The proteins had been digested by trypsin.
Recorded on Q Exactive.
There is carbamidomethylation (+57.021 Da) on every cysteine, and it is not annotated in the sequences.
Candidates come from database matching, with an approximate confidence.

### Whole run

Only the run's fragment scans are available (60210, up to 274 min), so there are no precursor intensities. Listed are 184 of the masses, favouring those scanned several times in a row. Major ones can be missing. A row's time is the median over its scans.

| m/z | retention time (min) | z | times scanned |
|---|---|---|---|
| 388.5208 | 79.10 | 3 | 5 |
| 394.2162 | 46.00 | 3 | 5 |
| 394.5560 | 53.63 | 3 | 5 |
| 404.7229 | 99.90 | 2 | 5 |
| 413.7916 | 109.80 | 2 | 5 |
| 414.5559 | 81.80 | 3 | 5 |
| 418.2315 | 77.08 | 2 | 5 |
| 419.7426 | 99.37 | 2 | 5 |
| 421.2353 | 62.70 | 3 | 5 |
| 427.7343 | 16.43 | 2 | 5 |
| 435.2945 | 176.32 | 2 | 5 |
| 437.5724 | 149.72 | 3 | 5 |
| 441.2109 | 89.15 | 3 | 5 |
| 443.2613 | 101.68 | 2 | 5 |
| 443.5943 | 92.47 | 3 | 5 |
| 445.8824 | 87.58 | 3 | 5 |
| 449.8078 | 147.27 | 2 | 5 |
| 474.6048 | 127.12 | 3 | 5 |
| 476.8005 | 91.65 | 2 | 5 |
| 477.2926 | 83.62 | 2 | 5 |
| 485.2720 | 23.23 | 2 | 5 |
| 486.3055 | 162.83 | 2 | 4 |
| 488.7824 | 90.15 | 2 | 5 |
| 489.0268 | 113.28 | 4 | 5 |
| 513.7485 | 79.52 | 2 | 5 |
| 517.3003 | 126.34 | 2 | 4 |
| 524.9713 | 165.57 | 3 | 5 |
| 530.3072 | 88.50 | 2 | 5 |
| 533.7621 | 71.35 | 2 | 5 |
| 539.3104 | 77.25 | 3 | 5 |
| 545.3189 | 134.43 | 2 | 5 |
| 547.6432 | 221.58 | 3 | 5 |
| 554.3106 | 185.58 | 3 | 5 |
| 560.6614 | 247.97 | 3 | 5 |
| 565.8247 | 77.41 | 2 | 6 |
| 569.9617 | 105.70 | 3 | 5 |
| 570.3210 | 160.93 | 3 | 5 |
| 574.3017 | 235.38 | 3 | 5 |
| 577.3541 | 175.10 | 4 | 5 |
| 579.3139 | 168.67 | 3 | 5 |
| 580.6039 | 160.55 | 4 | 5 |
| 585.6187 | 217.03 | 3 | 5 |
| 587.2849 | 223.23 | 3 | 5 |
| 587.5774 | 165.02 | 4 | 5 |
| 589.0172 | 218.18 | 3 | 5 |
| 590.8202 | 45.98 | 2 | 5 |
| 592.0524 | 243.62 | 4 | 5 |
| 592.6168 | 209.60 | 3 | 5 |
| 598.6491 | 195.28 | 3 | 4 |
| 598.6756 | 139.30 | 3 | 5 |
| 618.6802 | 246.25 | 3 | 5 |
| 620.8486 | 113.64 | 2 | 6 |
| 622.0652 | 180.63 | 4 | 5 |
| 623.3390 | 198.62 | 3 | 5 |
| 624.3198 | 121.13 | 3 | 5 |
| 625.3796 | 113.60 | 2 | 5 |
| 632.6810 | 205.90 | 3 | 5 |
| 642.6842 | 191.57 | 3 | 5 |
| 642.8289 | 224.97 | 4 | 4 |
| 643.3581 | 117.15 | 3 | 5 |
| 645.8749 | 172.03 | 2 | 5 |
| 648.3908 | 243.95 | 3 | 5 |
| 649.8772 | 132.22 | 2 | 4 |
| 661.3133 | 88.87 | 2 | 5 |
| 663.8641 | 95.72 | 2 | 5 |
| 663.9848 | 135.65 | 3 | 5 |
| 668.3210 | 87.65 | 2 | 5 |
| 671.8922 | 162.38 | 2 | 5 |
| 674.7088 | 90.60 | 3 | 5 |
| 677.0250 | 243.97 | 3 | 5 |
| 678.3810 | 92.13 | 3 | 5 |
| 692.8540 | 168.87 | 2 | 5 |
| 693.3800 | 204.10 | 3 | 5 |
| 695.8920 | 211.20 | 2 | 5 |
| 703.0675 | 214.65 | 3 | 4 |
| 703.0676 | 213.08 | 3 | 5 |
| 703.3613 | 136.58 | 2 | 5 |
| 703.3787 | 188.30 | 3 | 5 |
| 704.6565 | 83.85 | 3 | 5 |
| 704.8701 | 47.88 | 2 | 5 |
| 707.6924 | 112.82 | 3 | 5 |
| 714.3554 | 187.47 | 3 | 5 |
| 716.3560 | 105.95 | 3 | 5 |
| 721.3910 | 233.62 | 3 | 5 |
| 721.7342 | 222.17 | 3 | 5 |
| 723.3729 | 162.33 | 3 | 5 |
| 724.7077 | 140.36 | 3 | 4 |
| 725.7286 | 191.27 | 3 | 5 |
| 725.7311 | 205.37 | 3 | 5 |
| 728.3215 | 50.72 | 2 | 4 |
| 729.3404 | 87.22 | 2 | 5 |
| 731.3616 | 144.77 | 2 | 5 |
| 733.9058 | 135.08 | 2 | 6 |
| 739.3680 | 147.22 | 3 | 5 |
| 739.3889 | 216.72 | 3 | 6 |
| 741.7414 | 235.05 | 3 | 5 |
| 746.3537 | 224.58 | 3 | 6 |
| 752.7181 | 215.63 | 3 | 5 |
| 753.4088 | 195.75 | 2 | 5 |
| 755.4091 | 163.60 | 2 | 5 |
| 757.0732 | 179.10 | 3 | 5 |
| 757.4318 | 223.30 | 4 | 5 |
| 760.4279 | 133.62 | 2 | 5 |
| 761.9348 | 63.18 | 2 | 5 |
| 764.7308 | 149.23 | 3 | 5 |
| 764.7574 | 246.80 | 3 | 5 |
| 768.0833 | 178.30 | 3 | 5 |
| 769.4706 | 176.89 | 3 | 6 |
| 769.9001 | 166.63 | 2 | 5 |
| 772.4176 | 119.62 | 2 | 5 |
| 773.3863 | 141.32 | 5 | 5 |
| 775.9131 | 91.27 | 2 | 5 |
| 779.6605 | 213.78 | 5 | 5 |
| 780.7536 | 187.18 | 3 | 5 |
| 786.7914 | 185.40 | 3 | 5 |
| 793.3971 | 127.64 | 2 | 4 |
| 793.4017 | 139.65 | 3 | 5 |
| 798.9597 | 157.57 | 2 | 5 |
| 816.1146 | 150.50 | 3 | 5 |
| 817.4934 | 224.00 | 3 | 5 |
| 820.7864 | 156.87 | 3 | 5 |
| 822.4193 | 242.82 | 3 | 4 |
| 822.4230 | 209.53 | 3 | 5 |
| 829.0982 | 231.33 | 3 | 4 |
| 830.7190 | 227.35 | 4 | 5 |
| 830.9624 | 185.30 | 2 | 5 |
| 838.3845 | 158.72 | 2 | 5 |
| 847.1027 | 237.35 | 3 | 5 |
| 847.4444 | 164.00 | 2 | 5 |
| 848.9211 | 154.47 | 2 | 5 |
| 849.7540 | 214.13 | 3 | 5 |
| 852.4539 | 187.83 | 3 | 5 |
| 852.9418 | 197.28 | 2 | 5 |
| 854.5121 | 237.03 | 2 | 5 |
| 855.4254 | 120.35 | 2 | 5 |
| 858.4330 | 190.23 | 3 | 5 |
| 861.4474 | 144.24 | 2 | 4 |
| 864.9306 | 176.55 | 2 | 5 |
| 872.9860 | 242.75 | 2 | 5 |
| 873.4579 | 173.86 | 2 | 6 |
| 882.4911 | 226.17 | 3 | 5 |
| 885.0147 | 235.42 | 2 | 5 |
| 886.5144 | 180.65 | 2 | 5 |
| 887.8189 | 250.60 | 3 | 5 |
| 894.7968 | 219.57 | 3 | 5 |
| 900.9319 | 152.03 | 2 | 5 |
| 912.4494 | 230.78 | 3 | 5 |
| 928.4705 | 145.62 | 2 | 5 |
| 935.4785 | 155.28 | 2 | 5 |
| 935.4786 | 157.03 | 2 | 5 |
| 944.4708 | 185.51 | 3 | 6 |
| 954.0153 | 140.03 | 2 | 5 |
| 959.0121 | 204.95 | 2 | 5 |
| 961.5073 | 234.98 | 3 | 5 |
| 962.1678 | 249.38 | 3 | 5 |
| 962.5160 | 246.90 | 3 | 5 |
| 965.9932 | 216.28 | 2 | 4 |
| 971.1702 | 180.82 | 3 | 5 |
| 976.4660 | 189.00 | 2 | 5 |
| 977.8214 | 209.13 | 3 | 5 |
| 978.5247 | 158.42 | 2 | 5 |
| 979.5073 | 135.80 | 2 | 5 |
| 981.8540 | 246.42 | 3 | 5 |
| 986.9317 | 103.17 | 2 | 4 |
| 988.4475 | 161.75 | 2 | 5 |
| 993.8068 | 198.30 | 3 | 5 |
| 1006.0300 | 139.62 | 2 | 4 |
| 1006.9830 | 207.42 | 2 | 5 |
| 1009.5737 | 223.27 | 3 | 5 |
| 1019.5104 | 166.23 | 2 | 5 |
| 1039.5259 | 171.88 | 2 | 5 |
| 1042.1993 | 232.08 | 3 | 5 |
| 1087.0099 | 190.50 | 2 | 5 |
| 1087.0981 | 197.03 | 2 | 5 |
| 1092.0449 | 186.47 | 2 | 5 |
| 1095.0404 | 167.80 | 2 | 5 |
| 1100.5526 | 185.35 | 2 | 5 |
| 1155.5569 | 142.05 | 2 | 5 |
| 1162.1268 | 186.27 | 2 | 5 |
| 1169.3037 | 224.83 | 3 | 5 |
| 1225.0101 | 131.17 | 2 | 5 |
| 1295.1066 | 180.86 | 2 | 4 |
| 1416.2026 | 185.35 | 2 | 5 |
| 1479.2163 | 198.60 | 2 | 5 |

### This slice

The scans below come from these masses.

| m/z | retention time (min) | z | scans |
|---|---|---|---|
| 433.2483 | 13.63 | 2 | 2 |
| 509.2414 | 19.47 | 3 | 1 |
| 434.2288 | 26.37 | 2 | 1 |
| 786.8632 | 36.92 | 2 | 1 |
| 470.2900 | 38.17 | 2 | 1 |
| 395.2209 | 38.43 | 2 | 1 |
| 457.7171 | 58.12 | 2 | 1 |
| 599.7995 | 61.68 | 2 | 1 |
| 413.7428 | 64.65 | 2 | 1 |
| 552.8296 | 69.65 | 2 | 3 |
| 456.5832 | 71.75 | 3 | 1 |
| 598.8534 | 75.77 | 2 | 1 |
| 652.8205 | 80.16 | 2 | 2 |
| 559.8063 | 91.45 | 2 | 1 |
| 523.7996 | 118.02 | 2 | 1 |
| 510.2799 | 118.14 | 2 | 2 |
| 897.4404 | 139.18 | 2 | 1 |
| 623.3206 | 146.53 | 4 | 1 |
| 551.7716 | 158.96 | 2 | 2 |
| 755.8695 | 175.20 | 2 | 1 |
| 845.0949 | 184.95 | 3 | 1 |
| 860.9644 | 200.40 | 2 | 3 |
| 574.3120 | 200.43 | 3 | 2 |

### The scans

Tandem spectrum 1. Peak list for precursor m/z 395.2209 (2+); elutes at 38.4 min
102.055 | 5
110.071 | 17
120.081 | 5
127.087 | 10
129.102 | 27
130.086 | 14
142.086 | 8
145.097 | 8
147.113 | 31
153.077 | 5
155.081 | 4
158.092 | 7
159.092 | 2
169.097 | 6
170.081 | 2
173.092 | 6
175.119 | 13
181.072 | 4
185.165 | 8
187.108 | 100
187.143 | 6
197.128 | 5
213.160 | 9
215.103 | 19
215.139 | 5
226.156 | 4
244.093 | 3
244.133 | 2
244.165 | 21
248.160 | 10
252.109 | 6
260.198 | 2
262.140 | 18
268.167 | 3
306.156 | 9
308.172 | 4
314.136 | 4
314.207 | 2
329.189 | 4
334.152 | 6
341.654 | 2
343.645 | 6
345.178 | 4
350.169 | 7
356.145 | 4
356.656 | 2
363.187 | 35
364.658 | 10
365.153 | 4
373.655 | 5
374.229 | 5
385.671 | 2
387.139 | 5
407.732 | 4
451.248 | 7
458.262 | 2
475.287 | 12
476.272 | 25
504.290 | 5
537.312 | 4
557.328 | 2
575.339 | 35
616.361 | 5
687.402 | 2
ID: VDVLDTK
Match probability: 85%
Annotated peaks:
129.102 y1-H2O
130.086 y1-NH3
147.113 y1
185.165 internal-VL-CO
187.108 a2
213.160 internal-VL
215.103 b2
248.160 y2
345.178 y3-H2O
363.187 y3
458.262 y4-H2O
476.272 y4
557.328 y5-H2O
575.339 y5

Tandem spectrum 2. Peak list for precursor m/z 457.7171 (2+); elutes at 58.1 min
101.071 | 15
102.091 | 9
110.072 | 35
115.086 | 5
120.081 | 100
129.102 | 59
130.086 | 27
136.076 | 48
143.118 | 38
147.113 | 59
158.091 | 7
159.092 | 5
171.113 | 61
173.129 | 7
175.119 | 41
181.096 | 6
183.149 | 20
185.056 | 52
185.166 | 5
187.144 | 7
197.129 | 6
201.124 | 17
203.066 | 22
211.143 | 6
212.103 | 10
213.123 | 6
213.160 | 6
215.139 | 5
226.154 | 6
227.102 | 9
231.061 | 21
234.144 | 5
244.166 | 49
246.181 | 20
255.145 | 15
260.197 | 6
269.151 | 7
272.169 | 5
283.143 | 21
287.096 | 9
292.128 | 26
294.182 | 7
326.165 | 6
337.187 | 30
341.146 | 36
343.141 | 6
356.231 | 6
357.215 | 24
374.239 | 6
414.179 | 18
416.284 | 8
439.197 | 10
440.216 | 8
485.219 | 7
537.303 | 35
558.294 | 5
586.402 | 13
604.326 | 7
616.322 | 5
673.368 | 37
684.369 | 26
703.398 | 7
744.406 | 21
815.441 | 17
ID: DDFYQVK
Match probability: 90%
Annotated peaks:
101.071 Imm-Q
120.081 Imm-F
129.102 y1-H2O
130.086 y1-NH3
136.076 Imm-Y
147.113 y1
203.066 a2
231.061 b2
246.181 y2
269.151 y4++
356.231 y3-H2O
357.215 y3-NH3
374.239 y3
439.197 internal-FYQ
537.303 y4
684.369 y5

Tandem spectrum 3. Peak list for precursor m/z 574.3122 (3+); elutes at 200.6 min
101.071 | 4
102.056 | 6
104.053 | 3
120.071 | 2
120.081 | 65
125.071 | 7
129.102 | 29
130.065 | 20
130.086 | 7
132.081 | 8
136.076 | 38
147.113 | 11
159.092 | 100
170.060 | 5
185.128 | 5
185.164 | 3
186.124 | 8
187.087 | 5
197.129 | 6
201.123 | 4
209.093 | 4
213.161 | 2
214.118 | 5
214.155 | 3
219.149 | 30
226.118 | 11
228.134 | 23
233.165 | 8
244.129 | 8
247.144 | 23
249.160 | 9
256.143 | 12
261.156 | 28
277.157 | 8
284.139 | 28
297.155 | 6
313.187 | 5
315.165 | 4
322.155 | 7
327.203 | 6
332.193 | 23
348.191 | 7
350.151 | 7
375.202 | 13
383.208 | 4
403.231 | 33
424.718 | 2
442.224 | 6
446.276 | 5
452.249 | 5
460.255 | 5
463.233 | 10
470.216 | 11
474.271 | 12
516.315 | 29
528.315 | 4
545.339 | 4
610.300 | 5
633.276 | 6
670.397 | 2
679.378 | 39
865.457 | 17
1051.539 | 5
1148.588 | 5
ID: VFINVPWWYLAANK
Match probability: 99%
Annotated peaks:
120.081 Imm-F
129.102 y1-H2O
130.086 y1-NH3
136.076 Imm-Y
147.113 y1
159.092 Imm-W
185.128 internal-LA
186.124 internal-NV-CO
197.129 internal-VP
214.118 internal-NV
219.149 a2
228.134 internal-IN
244.129 y2-NH3
247.144 b2
249.160 internal-YL-CO
256.143 internal-PW-CO
261.156 y2
277.157 internal-YL
284.139 internal-PW
315.165 y3-NH3
322.155 internal-WY-CO
327.203 internal-INV
332.193 y3
348.191 internal-YLA
350.151 internal-WY
375.202 internal-FIN
383.208 internal-VPW
403.231 y4
424.718 y7-NH3++
446.276 a4
463.233 internal-WYL
470.216 internal-PWW
474.271 b4
516.315 y5
670.397 b6
679.378 y6
865.457 y7
1051.539 y8
1148.588 y9

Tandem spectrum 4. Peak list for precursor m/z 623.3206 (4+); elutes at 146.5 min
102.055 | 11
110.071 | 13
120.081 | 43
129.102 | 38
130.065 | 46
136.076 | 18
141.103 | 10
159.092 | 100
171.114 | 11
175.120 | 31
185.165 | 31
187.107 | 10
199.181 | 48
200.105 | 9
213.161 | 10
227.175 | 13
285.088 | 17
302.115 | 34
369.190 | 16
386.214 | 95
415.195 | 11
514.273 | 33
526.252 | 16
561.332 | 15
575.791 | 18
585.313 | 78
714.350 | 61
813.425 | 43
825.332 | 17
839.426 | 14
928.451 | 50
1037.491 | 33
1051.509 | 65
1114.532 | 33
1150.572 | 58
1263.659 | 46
ID: IIATHTDSPDVLIWDVEAQPNR
Match probability: 99%
Annotated peaks:
102.055 Imm-E
110.071 Imm-H
159.092 Imm-W
175.120 y1
185.165 internal-VL-CO
199.181 a2
200.105 internal-AQ
213.161 internal-VL
227.175 b2
302.115 internal-WD
369.190 y3-NH3
386.214 y3
415.195 internal-IWD
514.273 y4
526.252 b10++
575.791 b11++
585.313 y5
714.350 y6
813.425 y7
839.426 b8
928.451 y8
1037.491 y18-H2O++
1051.509 b10
1114.532 y9
1150.572 b11
1263.659 b12

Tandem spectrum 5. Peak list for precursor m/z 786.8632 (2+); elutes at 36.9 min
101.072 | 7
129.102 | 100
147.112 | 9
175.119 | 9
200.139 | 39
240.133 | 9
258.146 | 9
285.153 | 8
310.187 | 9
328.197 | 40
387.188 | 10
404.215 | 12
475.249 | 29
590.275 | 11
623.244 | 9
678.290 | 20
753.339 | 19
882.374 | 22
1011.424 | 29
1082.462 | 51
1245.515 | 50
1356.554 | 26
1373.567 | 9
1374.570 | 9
ID: AKQYAQ[Deamidated]EYDAQEK
Match probability: 99%
Annotated peaks:
101.072 Imm-Q
129.102 y1-H2O
147.112 y1
200.139 b2
258.146 y2-H2O
310.187 b3-H2O
328.197 b3
387.188 y3-NH3
404.215 y3
475.249 y4
590.275 y5
678.290 y11-H2O++
753.339 y6
882.374 y7
1011.424 y8
1082.462 y9
1245.515 y10
1356.554 y11-NH3
1373.567 y11
1374.570 y11 M+1

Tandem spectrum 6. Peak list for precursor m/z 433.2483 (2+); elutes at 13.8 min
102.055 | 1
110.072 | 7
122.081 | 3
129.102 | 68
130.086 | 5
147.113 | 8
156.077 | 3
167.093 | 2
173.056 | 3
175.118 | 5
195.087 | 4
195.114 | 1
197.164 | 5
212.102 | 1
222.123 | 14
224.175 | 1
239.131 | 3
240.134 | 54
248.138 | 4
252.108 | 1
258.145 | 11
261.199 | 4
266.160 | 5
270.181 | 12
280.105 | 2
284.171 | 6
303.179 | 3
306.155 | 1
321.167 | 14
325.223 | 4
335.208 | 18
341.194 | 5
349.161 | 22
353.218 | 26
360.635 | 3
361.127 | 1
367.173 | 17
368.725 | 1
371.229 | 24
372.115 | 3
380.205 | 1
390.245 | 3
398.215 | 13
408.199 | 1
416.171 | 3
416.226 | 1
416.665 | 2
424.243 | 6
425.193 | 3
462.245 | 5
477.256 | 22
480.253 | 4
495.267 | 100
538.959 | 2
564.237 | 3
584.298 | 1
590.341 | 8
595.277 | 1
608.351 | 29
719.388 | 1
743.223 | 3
ID: EKLPGGHK
Match probability: 99%
Annotated peaks:
102.055 a1
110.072 Imm-H
129.102 y1-H2O
130.086 y1-NH3
147.113 y1
167.093 internal-GH-CO
195.087 internal-GH
212.102 internal-PGG
240.134 b2-H2O
248.138 y5++
252.108 internal-GGH
258.145 b2
266.160 y2-H2O
284.171 y2
341.194 y3
349.161 internal-PGGH
353.218 b3-H2O
368.725 y7++
371.229 b3
380.205 y4-H2O
398.215 y4
424.243 precursor-H2O++
495.267 y5
608.351 y6
719.388 b7

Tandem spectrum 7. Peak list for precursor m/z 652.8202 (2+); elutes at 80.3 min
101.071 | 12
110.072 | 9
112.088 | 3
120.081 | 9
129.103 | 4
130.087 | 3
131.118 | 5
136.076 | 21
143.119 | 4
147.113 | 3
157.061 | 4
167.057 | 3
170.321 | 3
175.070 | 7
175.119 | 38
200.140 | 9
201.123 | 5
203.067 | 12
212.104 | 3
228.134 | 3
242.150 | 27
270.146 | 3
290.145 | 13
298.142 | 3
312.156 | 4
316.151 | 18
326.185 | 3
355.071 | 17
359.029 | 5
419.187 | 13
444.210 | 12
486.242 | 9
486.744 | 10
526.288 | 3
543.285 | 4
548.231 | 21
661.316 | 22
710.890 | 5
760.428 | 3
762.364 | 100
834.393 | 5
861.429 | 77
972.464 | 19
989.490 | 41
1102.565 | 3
ID: SDIQVTLEEDR
Match probability: 99%
Annotated peaks:
101.071 Imm-Q
112.088 Imm-R-NH3
175.070 a2
175.119 y1
200.140 internal-QV-CO
201.123 internal-VT
203.067 b2
228.134 internal-QV
242.150 internal-IQ
290.145 y2
298.142 b3-H2O
316.151 b3
419.187 y3
444.210 b4
486.242 y8-H2O++
486.744 y8-H2O++ M+1
548.231 y4
661.316 y5
762.364 y6
861.429 y7
972.464 y8-NH3
989.490 y8
1102.565 y9

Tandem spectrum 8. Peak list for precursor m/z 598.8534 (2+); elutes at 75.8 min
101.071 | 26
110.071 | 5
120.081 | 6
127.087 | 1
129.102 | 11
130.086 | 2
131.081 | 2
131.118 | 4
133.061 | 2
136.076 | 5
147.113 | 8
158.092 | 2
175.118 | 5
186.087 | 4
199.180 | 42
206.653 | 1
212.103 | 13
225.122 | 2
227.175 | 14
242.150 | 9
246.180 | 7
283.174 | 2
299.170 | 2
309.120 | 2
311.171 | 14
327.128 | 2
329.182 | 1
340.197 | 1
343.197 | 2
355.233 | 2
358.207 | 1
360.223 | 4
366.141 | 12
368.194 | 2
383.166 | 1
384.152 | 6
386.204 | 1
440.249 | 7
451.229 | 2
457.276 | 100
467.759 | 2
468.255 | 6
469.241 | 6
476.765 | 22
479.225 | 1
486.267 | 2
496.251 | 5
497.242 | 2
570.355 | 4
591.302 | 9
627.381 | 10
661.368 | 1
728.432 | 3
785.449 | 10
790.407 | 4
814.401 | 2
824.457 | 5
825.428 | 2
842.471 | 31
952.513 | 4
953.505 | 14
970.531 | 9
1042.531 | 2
ID: ILQGGTGIPNVK
Match probability: 99%
Annotated peaks:
101.071 Imm-Q
129.102 y1-H2O
130.086 y1-NH3
147.113 y1
158.092 internal-QG-CO
186.087 internal-QG
199.180 a2
212.103 internal-PN
227.175 b2
242.150 internal-LQ
246.180 y2
299.170 internal-LQG
311.171 internal-PNV
329.182 internal-GTGI
343.197 y3-NH3
355.233 b3
360.223 y3
440.249 y4-NH3
457.276 y4
476.765 y10-H2O++
570.355 y5
627.381 y6
728.432 y7
785.449 y8
824.457 y9-H2O
842.471 y9
952.513 y10-H2O
953.505 y10-NH3
970.531 y10

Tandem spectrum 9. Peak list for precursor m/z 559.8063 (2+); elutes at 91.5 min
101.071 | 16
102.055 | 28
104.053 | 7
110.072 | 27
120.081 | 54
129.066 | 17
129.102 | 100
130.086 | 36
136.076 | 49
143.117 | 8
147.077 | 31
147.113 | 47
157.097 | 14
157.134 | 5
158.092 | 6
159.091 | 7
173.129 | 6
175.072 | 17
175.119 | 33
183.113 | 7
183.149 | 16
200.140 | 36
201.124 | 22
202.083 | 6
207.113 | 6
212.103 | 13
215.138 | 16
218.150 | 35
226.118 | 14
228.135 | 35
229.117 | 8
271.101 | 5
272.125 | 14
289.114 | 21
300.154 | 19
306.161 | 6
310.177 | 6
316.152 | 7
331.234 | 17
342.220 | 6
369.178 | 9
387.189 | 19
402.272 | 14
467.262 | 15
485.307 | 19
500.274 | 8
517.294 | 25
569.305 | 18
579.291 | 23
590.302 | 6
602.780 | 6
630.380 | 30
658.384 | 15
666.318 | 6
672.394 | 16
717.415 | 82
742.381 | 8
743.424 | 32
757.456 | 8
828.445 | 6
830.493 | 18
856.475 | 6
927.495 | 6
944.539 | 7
ID: SSNLSLDALAK
Match probability: 99%
Annotated peaks:
129.102 y1-H2O
130.086 y1-NH3
147.077 a2
147.113 y1
175.072 b2
200.140 y2-H2O
201.124 y2-NH3
218.150 y2
271.101 b3-H2O
289.114 b3
300.154 internal-LDA
316.152 internal-SLD
331.234 y3
387.189 internal-SLDA
402.272 y4
500.274 y5-NH3
517.294 y5
630.380 y6
717.415 y7
830.493 y8
944.539 y9

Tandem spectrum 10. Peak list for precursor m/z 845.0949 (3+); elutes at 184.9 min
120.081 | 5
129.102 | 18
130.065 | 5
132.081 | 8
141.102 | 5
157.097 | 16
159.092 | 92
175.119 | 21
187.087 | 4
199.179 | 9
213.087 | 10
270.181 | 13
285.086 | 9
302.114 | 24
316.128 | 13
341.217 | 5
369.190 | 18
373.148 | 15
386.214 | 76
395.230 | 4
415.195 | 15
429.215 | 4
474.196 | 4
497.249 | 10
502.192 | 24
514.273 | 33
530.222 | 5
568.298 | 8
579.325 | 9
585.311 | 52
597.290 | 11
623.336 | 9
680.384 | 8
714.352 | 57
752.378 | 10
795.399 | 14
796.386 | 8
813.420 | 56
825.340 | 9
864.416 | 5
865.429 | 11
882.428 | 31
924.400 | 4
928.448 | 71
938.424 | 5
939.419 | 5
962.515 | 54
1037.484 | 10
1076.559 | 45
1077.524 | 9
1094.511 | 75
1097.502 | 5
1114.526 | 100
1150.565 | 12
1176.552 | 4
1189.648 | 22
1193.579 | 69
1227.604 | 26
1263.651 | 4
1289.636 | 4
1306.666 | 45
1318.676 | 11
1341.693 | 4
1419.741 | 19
Relative to scan 4, this peptide measures about 43.01 Da heavier. The peaks in common include scan 4's y1, y3, y4, y5, y6, y7, y8 and y9. Shifted by that mass, divided by the ion's charge: scan 4's b2 to 270.181, b8 to 882.428, b10 to 1094.511, b11 to 1193.579, b11++ to 597.290.
ID: [Carbamyl]-IIATHTDSPDVLIWDVEAQPNR
Match probability: 85%
Annotated peaks:
129.102 a1
157.097 b1
159.092 Imm-W
175.119 y1
213.087 internal-PD
270.181 b2
302.114 internal-WD
341.217 b3
369.190 y3-NH3
386.214 y3
415.195 internal-IWD
497.249 y4-NH3
514.273 y4
530.222 internal-WDVE
579.325 b5
585.311 y5
597.290 b11++
714.352 y6
795.399 b7
796.386 y7-NH3
813.420 y7
864.416 b8-H2O
882.428 b8
928.448 y8
1094.511 b10
1097.502 y9-NH3
1114.526 y9
1193.579 b11
1227.604 y10
1306.666 b12
1419.741 b13

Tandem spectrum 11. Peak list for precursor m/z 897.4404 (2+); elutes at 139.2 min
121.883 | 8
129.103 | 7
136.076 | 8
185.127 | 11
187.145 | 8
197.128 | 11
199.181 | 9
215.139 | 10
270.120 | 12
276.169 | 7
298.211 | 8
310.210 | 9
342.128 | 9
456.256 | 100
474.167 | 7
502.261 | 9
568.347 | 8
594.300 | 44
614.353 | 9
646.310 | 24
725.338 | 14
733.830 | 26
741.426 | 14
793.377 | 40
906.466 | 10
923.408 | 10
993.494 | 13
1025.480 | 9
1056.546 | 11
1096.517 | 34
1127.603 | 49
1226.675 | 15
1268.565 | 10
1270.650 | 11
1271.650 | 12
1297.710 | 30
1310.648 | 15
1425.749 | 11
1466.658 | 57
ID: ITIPTCDSIFGSPETR
Match probability: 99%
Annotated peaks:
187.145 a2
197.128 b2-H2O
215.139 b2
276.169 y2
310.210 b3-H2O
474.167 internal-PTCD
502.261 y4
646.310 y6
733.830 y13++
793.377 y7
906.466 y8
993.494 y9
1268.565 y11
1466.658 y13

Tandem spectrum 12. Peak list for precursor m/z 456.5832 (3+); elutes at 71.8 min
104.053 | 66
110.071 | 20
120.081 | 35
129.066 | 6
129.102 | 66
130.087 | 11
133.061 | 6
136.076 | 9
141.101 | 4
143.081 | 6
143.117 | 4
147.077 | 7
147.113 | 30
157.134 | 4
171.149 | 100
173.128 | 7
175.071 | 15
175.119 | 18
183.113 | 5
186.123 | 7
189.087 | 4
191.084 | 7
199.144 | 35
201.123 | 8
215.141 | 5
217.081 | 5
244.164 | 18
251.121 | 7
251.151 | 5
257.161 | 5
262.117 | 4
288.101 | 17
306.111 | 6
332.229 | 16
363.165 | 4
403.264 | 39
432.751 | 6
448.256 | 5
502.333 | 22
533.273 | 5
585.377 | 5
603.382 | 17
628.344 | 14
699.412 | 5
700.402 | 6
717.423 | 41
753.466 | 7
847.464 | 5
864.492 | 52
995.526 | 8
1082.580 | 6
ID: VVSSMFNTVAGKK
Match probability: 99%
Annotated peaks:
104.053 Imm-M
120.081 Imm-F
129.066 internal-AG
129.102 y1-H2O
130.087 y1-NH3
147.077 internal-SS-CO
147.113 y1
171.149 a2
173.128 internal-TV-CO
175.071 internal-SS
183.113 internal-TV-H2O
186.123 internal-GK
199.144 b2
201.123 internal-TV
257.161 internal-AGK
262.117 internal-FN
288.101 internal-SSM-H2O
306.111 internal-SSM
332.229 y3
363.165 internal-FNT
403.264 y4
432.751 y8++
502.333 y5
533.273 y10-NH3++
585.377 y6-H2O
603.382 y6
699.412 y7-H2O
700.402 y7-NH3
717.423 y7
847.464 y8-NH3
864.492 y8
995.526 y9
1082.580 y10

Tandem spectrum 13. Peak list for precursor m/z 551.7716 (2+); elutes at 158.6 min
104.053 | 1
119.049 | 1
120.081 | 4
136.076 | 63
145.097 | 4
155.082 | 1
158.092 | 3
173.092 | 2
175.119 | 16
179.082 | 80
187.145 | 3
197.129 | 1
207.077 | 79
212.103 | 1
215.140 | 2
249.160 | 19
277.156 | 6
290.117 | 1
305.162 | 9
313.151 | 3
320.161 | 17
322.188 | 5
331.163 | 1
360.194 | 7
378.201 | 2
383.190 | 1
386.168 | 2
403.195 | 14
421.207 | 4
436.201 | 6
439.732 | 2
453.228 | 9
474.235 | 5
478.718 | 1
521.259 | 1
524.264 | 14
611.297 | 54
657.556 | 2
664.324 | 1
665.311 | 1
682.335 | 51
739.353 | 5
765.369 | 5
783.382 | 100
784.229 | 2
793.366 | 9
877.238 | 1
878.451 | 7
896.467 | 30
ID: [Carbamyl]-YLTASAMFR
Match probability: 90%
Annotated peaks:
104.053 Imm-M
120.081 Imm-F
136.076 Imm-Y
145.097 internal-TA-CO
155.082 internal-TA-H2O
158.092 y1-NH3
173.092 internal-TA
175.119 y1
179.082 a1
187.145 internal-LT-CO
197.129 internal-LT-H2O
207.077 b1
215.140 internal-LT
290.117 internal-SAM
305.162 y2-NH3
320.161 b2
322.188 y2
331.163 internal-TASA
383.190 y7-H2O++
403.195 b3-H2O
421.207 b3
436.201 y3-NH3
439.732 y8-H2O++
453.228 y3
474.235 b4-H2O
524.264 y4
611.297 y5
664.324 y6-H2O
665.311 y6-NH3
682.335 y6
765.369 y7-H2O
783.382 y7
878.451 y8-H2O
896.467 y8

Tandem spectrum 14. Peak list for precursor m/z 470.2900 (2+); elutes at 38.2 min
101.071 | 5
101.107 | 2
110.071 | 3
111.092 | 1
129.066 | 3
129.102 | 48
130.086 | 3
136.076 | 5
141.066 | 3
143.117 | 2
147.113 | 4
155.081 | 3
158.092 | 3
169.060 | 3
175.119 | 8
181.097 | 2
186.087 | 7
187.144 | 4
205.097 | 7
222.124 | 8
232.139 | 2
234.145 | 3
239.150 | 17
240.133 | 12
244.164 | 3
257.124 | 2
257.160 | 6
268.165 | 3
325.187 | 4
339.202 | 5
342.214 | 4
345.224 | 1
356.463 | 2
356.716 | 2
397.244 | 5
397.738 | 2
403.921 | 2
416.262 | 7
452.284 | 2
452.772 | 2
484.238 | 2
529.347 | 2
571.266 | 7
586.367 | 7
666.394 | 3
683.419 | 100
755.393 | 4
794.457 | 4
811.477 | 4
ID: KQPGIAIGR
Match probability: 99%
Annotated peaks:
101.071 Imm-Q
101.107 a1
155.081 internal-PG
158.092 y1-NH3
175.119 y1
232.139 y2
239.150 b2-H2O
240.133 b2-NH3
257.160 b2
268.165 internal-PGI
339.202 internal-PGIA
342.214 y7++
345.224 y3
416.262 y4
452.284 internal-PGIAI
529.347 y5
586.367 y6
666.394 y7-NH3
683.419 y7
794.457 y8-NH3
811.477 y8

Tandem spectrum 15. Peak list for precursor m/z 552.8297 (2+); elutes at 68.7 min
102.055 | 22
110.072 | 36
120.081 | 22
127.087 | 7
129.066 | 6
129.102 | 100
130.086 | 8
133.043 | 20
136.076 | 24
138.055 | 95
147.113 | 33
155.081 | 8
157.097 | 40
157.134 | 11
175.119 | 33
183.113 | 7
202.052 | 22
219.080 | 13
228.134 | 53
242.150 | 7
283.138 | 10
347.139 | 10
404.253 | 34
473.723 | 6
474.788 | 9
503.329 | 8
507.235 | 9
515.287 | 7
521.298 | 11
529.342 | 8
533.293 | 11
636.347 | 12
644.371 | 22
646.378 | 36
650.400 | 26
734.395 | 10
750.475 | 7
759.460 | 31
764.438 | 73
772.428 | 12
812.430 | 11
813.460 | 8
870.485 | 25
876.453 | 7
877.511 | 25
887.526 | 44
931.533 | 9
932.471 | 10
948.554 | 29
ID: not identified

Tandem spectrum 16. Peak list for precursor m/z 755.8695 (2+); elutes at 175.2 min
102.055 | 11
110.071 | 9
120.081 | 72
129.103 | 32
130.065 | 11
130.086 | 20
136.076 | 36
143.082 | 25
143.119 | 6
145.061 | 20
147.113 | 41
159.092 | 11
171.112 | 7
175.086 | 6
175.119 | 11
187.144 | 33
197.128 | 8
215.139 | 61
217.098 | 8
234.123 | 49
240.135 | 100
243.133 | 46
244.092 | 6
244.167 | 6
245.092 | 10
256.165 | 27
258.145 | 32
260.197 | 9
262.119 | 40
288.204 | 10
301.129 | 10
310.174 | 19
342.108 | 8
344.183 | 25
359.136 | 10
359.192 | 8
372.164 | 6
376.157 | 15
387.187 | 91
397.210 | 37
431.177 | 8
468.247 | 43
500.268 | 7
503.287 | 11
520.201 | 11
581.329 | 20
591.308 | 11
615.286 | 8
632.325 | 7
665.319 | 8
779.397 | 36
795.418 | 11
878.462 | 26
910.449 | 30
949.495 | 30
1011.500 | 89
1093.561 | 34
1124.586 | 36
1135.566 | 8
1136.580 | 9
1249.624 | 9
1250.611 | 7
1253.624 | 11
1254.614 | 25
ID: NFNWAVFENELK
Match probability: 99%
Annotated peaks:
102.055 Imm-E
120.081 Imm-F
129.103 y1-H2O
130.086 y1-NH3
147.113 y1
159.092 Imm-W
234.123 a2
245.092 b2-NH3
260.197 y2
262.119 b2
359.136 b3-NH3
372.164 internal-NWA
376.157 b3
503.287 y4
520.201 internal-FENE
632.325 y5
779.397 y6
878.462 y7
949.495 y8
1135.566 y9
1249.624 y10

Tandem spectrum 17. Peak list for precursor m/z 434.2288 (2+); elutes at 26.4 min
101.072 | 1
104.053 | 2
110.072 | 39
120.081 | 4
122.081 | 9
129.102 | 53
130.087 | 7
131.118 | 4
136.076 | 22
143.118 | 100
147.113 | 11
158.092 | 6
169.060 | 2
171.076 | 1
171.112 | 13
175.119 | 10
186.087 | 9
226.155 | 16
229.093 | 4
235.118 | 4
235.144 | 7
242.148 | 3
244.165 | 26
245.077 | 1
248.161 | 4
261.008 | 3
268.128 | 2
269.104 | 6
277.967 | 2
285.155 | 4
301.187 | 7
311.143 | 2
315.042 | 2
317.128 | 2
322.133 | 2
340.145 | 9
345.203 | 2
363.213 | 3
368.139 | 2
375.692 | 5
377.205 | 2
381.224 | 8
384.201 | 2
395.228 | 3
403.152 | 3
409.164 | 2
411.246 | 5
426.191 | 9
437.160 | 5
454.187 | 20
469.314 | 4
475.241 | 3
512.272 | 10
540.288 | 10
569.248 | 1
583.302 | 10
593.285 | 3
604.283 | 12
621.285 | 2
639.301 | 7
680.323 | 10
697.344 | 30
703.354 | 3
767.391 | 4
ID: GINAMHPK
Match probability: 99%
Annotated peaks:
104.053 Imm-M
110.072 Imm-H
129.102 y1-H2O
130.087 y1-NH3
143.118 a2
147.113 y1
158.092 internal-NA-CO
171.112 b2
186.087 internal-NA
226.155 y2-H2O
235.118 internal-HP
244.165 y2
268.128 b3-NH3
269.104 internal-MH
285.155 b3
317.128 internal-NAM
340.145 internal-AMH
363.213 y3-H2O
381.224 y3
454.187 internal-NAMH
583.302 y5
680.323 y6-NH3
697.344 y6

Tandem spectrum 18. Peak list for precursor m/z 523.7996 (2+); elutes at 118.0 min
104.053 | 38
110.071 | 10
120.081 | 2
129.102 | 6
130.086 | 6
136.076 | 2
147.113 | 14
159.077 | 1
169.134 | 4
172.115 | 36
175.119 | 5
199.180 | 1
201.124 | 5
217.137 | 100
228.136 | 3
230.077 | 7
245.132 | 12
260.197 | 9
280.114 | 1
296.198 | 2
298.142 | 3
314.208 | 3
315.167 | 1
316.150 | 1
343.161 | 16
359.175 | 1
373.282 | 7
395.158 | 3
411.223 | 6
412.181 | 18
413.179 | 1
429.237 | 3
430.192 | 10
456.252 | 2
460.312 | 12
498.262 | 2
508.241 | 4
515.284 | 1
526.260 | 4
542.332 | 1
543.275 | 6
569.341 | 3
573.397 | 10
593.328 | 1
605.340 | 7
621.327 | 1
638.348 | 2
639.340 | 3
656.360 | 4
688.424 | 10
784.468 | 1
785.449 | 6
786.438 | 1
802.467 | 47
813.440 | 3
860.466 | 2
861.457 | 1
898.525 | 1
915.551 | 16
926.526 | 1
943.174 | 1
ID: MLNDLSLIK
Match probability: 99%
Annotated peaks:
104.053 Imm-M
129.102 y1-H2O
130.086 y1-NH3
147.113 y1
201.124 internal-LS
217.137 a2
228.136 internal-LN
230.077 internal-ND
245.132 b2
260.197 y2
296.198 internal-LSL-H2O
298.142 internal-DLS-H2O
314.208 internal-LSL
316.150 internal-DLS
343.161 internal-LND
359.175 b3
373.282 y3
429.237 internal-DLSL
430.192 internal-NDLS
460.312 y4
515.284 precursor-NH3++
573.397 y5
688.424 y6
802.467 y7
898.525 y8-NH3
915.551 y8

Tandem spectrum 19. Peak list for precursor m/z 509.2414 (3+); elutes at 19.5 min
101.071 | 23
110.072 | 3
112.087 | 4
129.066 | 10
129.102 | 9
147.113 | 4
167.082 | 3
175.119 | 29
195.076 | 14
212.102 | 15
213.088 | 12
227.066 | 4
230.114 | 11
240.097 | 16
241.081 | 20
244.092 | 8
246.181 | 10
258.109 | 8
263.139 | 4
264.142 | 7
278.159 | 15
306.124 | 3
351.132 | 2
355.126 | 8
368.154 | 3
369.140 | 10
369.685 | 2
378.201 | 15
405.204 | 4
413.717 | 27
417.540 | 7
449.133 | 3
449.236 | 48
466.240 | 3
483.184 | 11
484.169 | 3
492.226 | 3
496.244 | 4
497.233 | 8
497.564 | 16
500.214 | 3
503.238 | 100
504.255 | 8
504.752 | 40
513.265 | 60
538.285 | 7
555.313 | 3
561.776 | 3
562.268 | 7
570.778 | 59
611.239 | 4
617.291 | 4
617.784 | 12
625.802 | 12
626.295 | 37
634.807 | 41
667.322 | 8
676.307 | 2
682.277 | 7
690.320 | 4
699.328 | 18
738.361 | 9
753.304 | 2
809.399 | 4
ID: QEQDQAAAESHRR
Match probability: 99%
Annotated peaks:
101.071 a1
110.072 Imm-H
112.087 Imm-R-NH3
175.119 y1
230.114 a2
240.097 b2-H2O
241.081 b2-NH3
244.092 internal-QD
258.109 b2
278.159 y4++
368.154 b3-H2O
369.140 b3-NH3
369.685 y6-NH3++
378.201 y6++
405.204 y7-NH3++
413.717 y7++
449.236 y8++
483.184 b4-H2O
484.169 b4-NH3
503.238 precursor-H2O+++
504.255 y9-H2O++
504.752 y9-NH3++
513.265 y9++
538.285 y4-NH3
555.313 y4
561.776 y10-H2O++
562.268 y10-NH3++
570.778 y10++
611.239 b5-H2O
625.802 y11-H2O++
626.295 y11-NH3++
634.807 y11++
667.322 y5-NH3
676.307 b12++
682.277 b6-H2O
690.320 y12-H2O++
699.328 y12++
738.361 y6-NH3
809.399 y7-NH3

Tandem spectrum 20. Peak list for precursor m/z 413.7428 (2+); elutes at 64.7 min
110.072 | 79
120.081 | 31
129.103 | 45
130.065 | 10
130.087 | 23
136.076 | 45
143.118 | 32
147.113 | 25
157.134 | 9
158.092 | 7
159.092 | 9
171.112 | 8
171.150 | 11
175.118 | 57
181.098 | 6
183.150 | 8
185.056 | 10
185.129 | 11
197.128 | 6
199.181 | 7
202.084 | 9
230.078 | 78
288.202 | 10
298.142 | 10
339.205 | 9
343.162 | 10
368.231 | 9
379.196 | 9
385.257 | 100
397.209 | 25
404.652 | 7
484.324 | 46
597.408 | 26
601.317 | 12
ID: DNLVPIR
Match probability: 50%
Not ruled out: DNLVPLR, 50%
Annotated peaks for the first candidate:
158.092 y1-NH3
175.118 y1
197.128 internal-VP
202.084 a2
230.078 b2
288.202 y2
343.162 b3
368.231 y3-NH3
385.257 y3
484.324 y4
597.408 y5

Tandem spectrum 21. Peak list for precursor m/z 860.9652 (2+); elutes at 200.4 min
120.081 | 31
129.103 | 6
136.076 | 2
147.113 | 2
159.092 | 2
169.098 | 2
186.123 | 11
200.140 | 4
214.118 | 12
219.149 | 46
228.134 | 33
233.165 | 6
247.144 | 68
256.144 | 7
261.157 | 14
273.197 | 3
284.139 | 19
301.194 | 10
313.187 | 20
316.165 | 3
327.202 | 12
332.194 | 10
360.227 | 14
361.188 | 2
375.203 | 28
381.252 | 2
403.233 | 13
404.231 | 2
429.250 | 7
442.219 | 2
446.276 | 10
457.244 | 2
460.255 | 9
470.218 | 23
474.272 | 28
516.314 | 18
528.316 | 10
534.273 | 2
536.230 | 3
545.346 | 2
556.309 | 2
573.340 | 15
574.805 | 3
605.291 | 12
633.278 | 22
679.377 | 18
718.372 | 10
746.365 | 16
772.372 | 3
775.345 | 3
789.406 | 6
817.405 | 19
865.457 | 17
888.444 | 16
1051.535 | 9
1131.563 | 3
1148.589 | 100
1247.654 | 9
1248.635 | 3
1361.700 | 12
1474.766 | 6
Same neutral mass as scan 3, at another charge and at about the same time. Recurring here: that scan's y2, y3, y4, y5, y6, y7, y8 and y9.
ID: VFINVPWWYLAANK
Match probability: 99%
Annotated peaks:
120.081 Imm-F
129.103 y1-H2O
136.076 Imm-Y
147.113 y1
159.092 Imm-W
186.123 internal-NV-CO
200.140 internal-IN-CO
214.118 internal-NV
219.149 a2
228.134 internal-IN
247.144 b2
256.144 internal-PW-CO
261.157 y2
284.139 internal-PW
327.202 internal-INV
332.194 y3
360.227 b3
375.203 internal-FIN
403.233 y4
446.276 a4
457.244 b4-NH3
470.218 internal-PWW
474.272 b4
516.314 y5
534.273 internal-WYLA
536.230 internal-WWY
545.346 a5
556.309 b5-NH3
573.340 b5
574.805 y9++
633.278 internal-PWWY
679.377 y6
746.365 internal-PWWYL
817.405 internal-PWWYLA
865.457 y7
1051.535 y8
1131.563 y9-NH3
1148.589 y9
1247.654 y10
1361.700 y11

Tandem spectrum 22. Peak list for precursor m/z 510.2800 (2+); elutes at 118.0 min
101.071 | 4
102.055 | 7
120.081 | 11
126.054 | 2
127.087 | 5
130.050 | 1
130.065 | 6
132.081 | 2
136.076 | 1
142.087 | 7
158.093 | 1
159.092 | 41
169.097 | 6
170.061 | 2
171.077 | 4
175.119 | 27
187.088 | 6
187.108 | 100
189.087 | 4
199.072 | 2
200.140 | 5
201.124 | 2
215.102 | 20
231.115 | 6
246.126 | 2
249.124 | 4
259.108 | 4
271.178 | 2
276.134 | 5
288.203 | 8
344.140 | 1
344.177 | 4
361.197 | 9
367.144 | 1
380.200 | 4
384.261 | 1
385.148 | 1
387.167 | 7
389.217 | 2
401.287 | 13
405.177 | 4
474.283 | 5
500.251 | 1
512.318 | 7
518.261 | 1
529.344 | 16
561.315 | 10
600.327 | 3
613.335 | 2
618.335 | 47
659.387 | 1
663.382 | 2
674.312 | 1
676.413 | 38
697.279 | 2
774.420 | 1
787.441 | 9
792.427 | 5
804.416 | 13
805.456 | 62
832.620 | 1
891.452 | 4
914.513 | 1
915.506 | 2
ID: DVEFQLIR
Match probability: 99%
Annotated peaks:
101.071 Imm-Q
102.055 Imm-E
120.081 Imm-F
158.093 y1-NH3
175.119 y1
187.108 a2
215.102 b2
271.178 y2-NH3
276.134 internal-FQ
288.203 y2
344.140 b3
384.261 y3-NH3
387.167 internal-EFQ-H2O
389.217 internal-FQL
401.287 y3
405.177 internal-EFQ
512.318 y4-NH3
518.261 internal-EFQL
529.344 y4
659.387 y5-NH3
676.413 y5
787.441 y6-H2O
805.456 y6

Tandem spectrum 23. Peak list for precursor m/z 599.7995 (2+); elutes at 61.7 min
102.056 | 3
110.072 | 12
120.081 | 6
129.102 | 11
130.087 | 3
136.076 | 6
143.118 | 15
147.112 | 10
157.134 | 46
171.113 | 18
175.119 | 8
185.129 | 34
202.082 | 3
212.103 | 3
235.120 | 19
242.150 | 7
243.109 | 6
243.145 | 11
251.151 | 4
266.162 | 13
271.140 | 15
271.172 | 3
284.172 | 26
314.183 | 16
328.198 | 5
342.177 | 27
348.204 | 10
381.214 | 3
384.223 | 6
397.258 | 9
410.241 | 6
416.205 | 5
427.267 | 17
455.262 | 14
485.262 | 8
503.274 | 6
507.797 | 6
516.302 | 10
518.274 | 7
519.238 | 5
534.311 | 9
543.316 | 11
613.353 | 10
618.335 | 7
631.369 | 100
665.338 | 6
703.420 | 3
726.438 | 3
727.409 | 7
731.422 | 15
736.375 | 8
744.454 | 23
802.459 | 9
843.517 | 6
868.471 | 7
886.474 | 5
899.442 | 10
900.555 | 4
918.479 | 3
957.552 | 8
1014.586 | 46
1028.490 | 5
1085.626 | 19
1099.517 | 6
ID: VAEYAFHYAK
Match probability: 90%
Annotated peaks:
102.056 Imm-E
110.072 Imm-H
120.081 Imm-F
129.102 y1-H2O
130.087 y1-NH3
136.076 Imm-Y
143.118 a2
147.112 y1
171.113 b2
381.214 y3
518.274 y4
665.338 y5
736.375 y6
899.442 y7
1028.490 y8
1099.517 y9

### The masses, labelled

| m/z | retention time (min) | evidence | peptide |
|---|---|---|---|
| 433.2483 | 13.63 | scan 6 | EKLPGGHK |
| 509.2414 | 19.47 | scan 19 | QEQDQAAAESHRR |
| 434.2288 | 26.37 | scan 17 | GINAMHPK |
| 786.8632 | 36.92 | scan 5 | AKQYAQ[Deamidated]EYDAQEK |
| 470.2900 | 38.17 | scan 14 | KQPGIAIGR |
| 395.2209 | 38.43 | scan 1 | VDVLDTK |
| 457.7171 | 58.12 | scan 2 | DDFYQVK |
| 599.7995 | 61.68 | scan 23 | VAEYAFHYAK |
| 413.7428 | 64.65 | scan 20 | DNLVPIR (I or L uncertain) |
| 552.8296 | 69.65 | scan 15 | unassigned |
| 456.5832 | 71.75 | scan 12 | VVSSMFNTVAGKK |
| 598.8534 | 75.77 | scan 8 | ILQGGTGIPNVK |
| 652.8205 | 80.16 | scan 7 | SDIQVTLEEDR |
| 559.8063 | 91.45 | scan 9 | SSNLSLDALAK |
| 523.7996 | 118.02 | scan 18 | MLNDLSLIK |
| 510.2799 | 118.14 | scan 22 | DVEFQLIR |
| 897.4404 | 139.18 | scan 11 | ITIPTCDSIFGSPETR |
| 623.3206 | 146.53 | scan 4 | IIATHTDSPDVLIWDVEAQPNR |
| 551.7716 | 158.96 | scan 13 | [Carbamyl]-YLTASAMFR |
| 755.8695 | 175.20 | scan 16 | NFNWAVFENELK |
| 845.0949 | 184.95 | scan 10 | [Carbamyl]-IIATHTDSPDVLIWDVEAQPNR |
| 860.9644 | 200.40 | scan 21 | VFINVPWWYLAANK |
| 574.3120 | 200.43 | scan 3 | VFINVPWWYLAANK |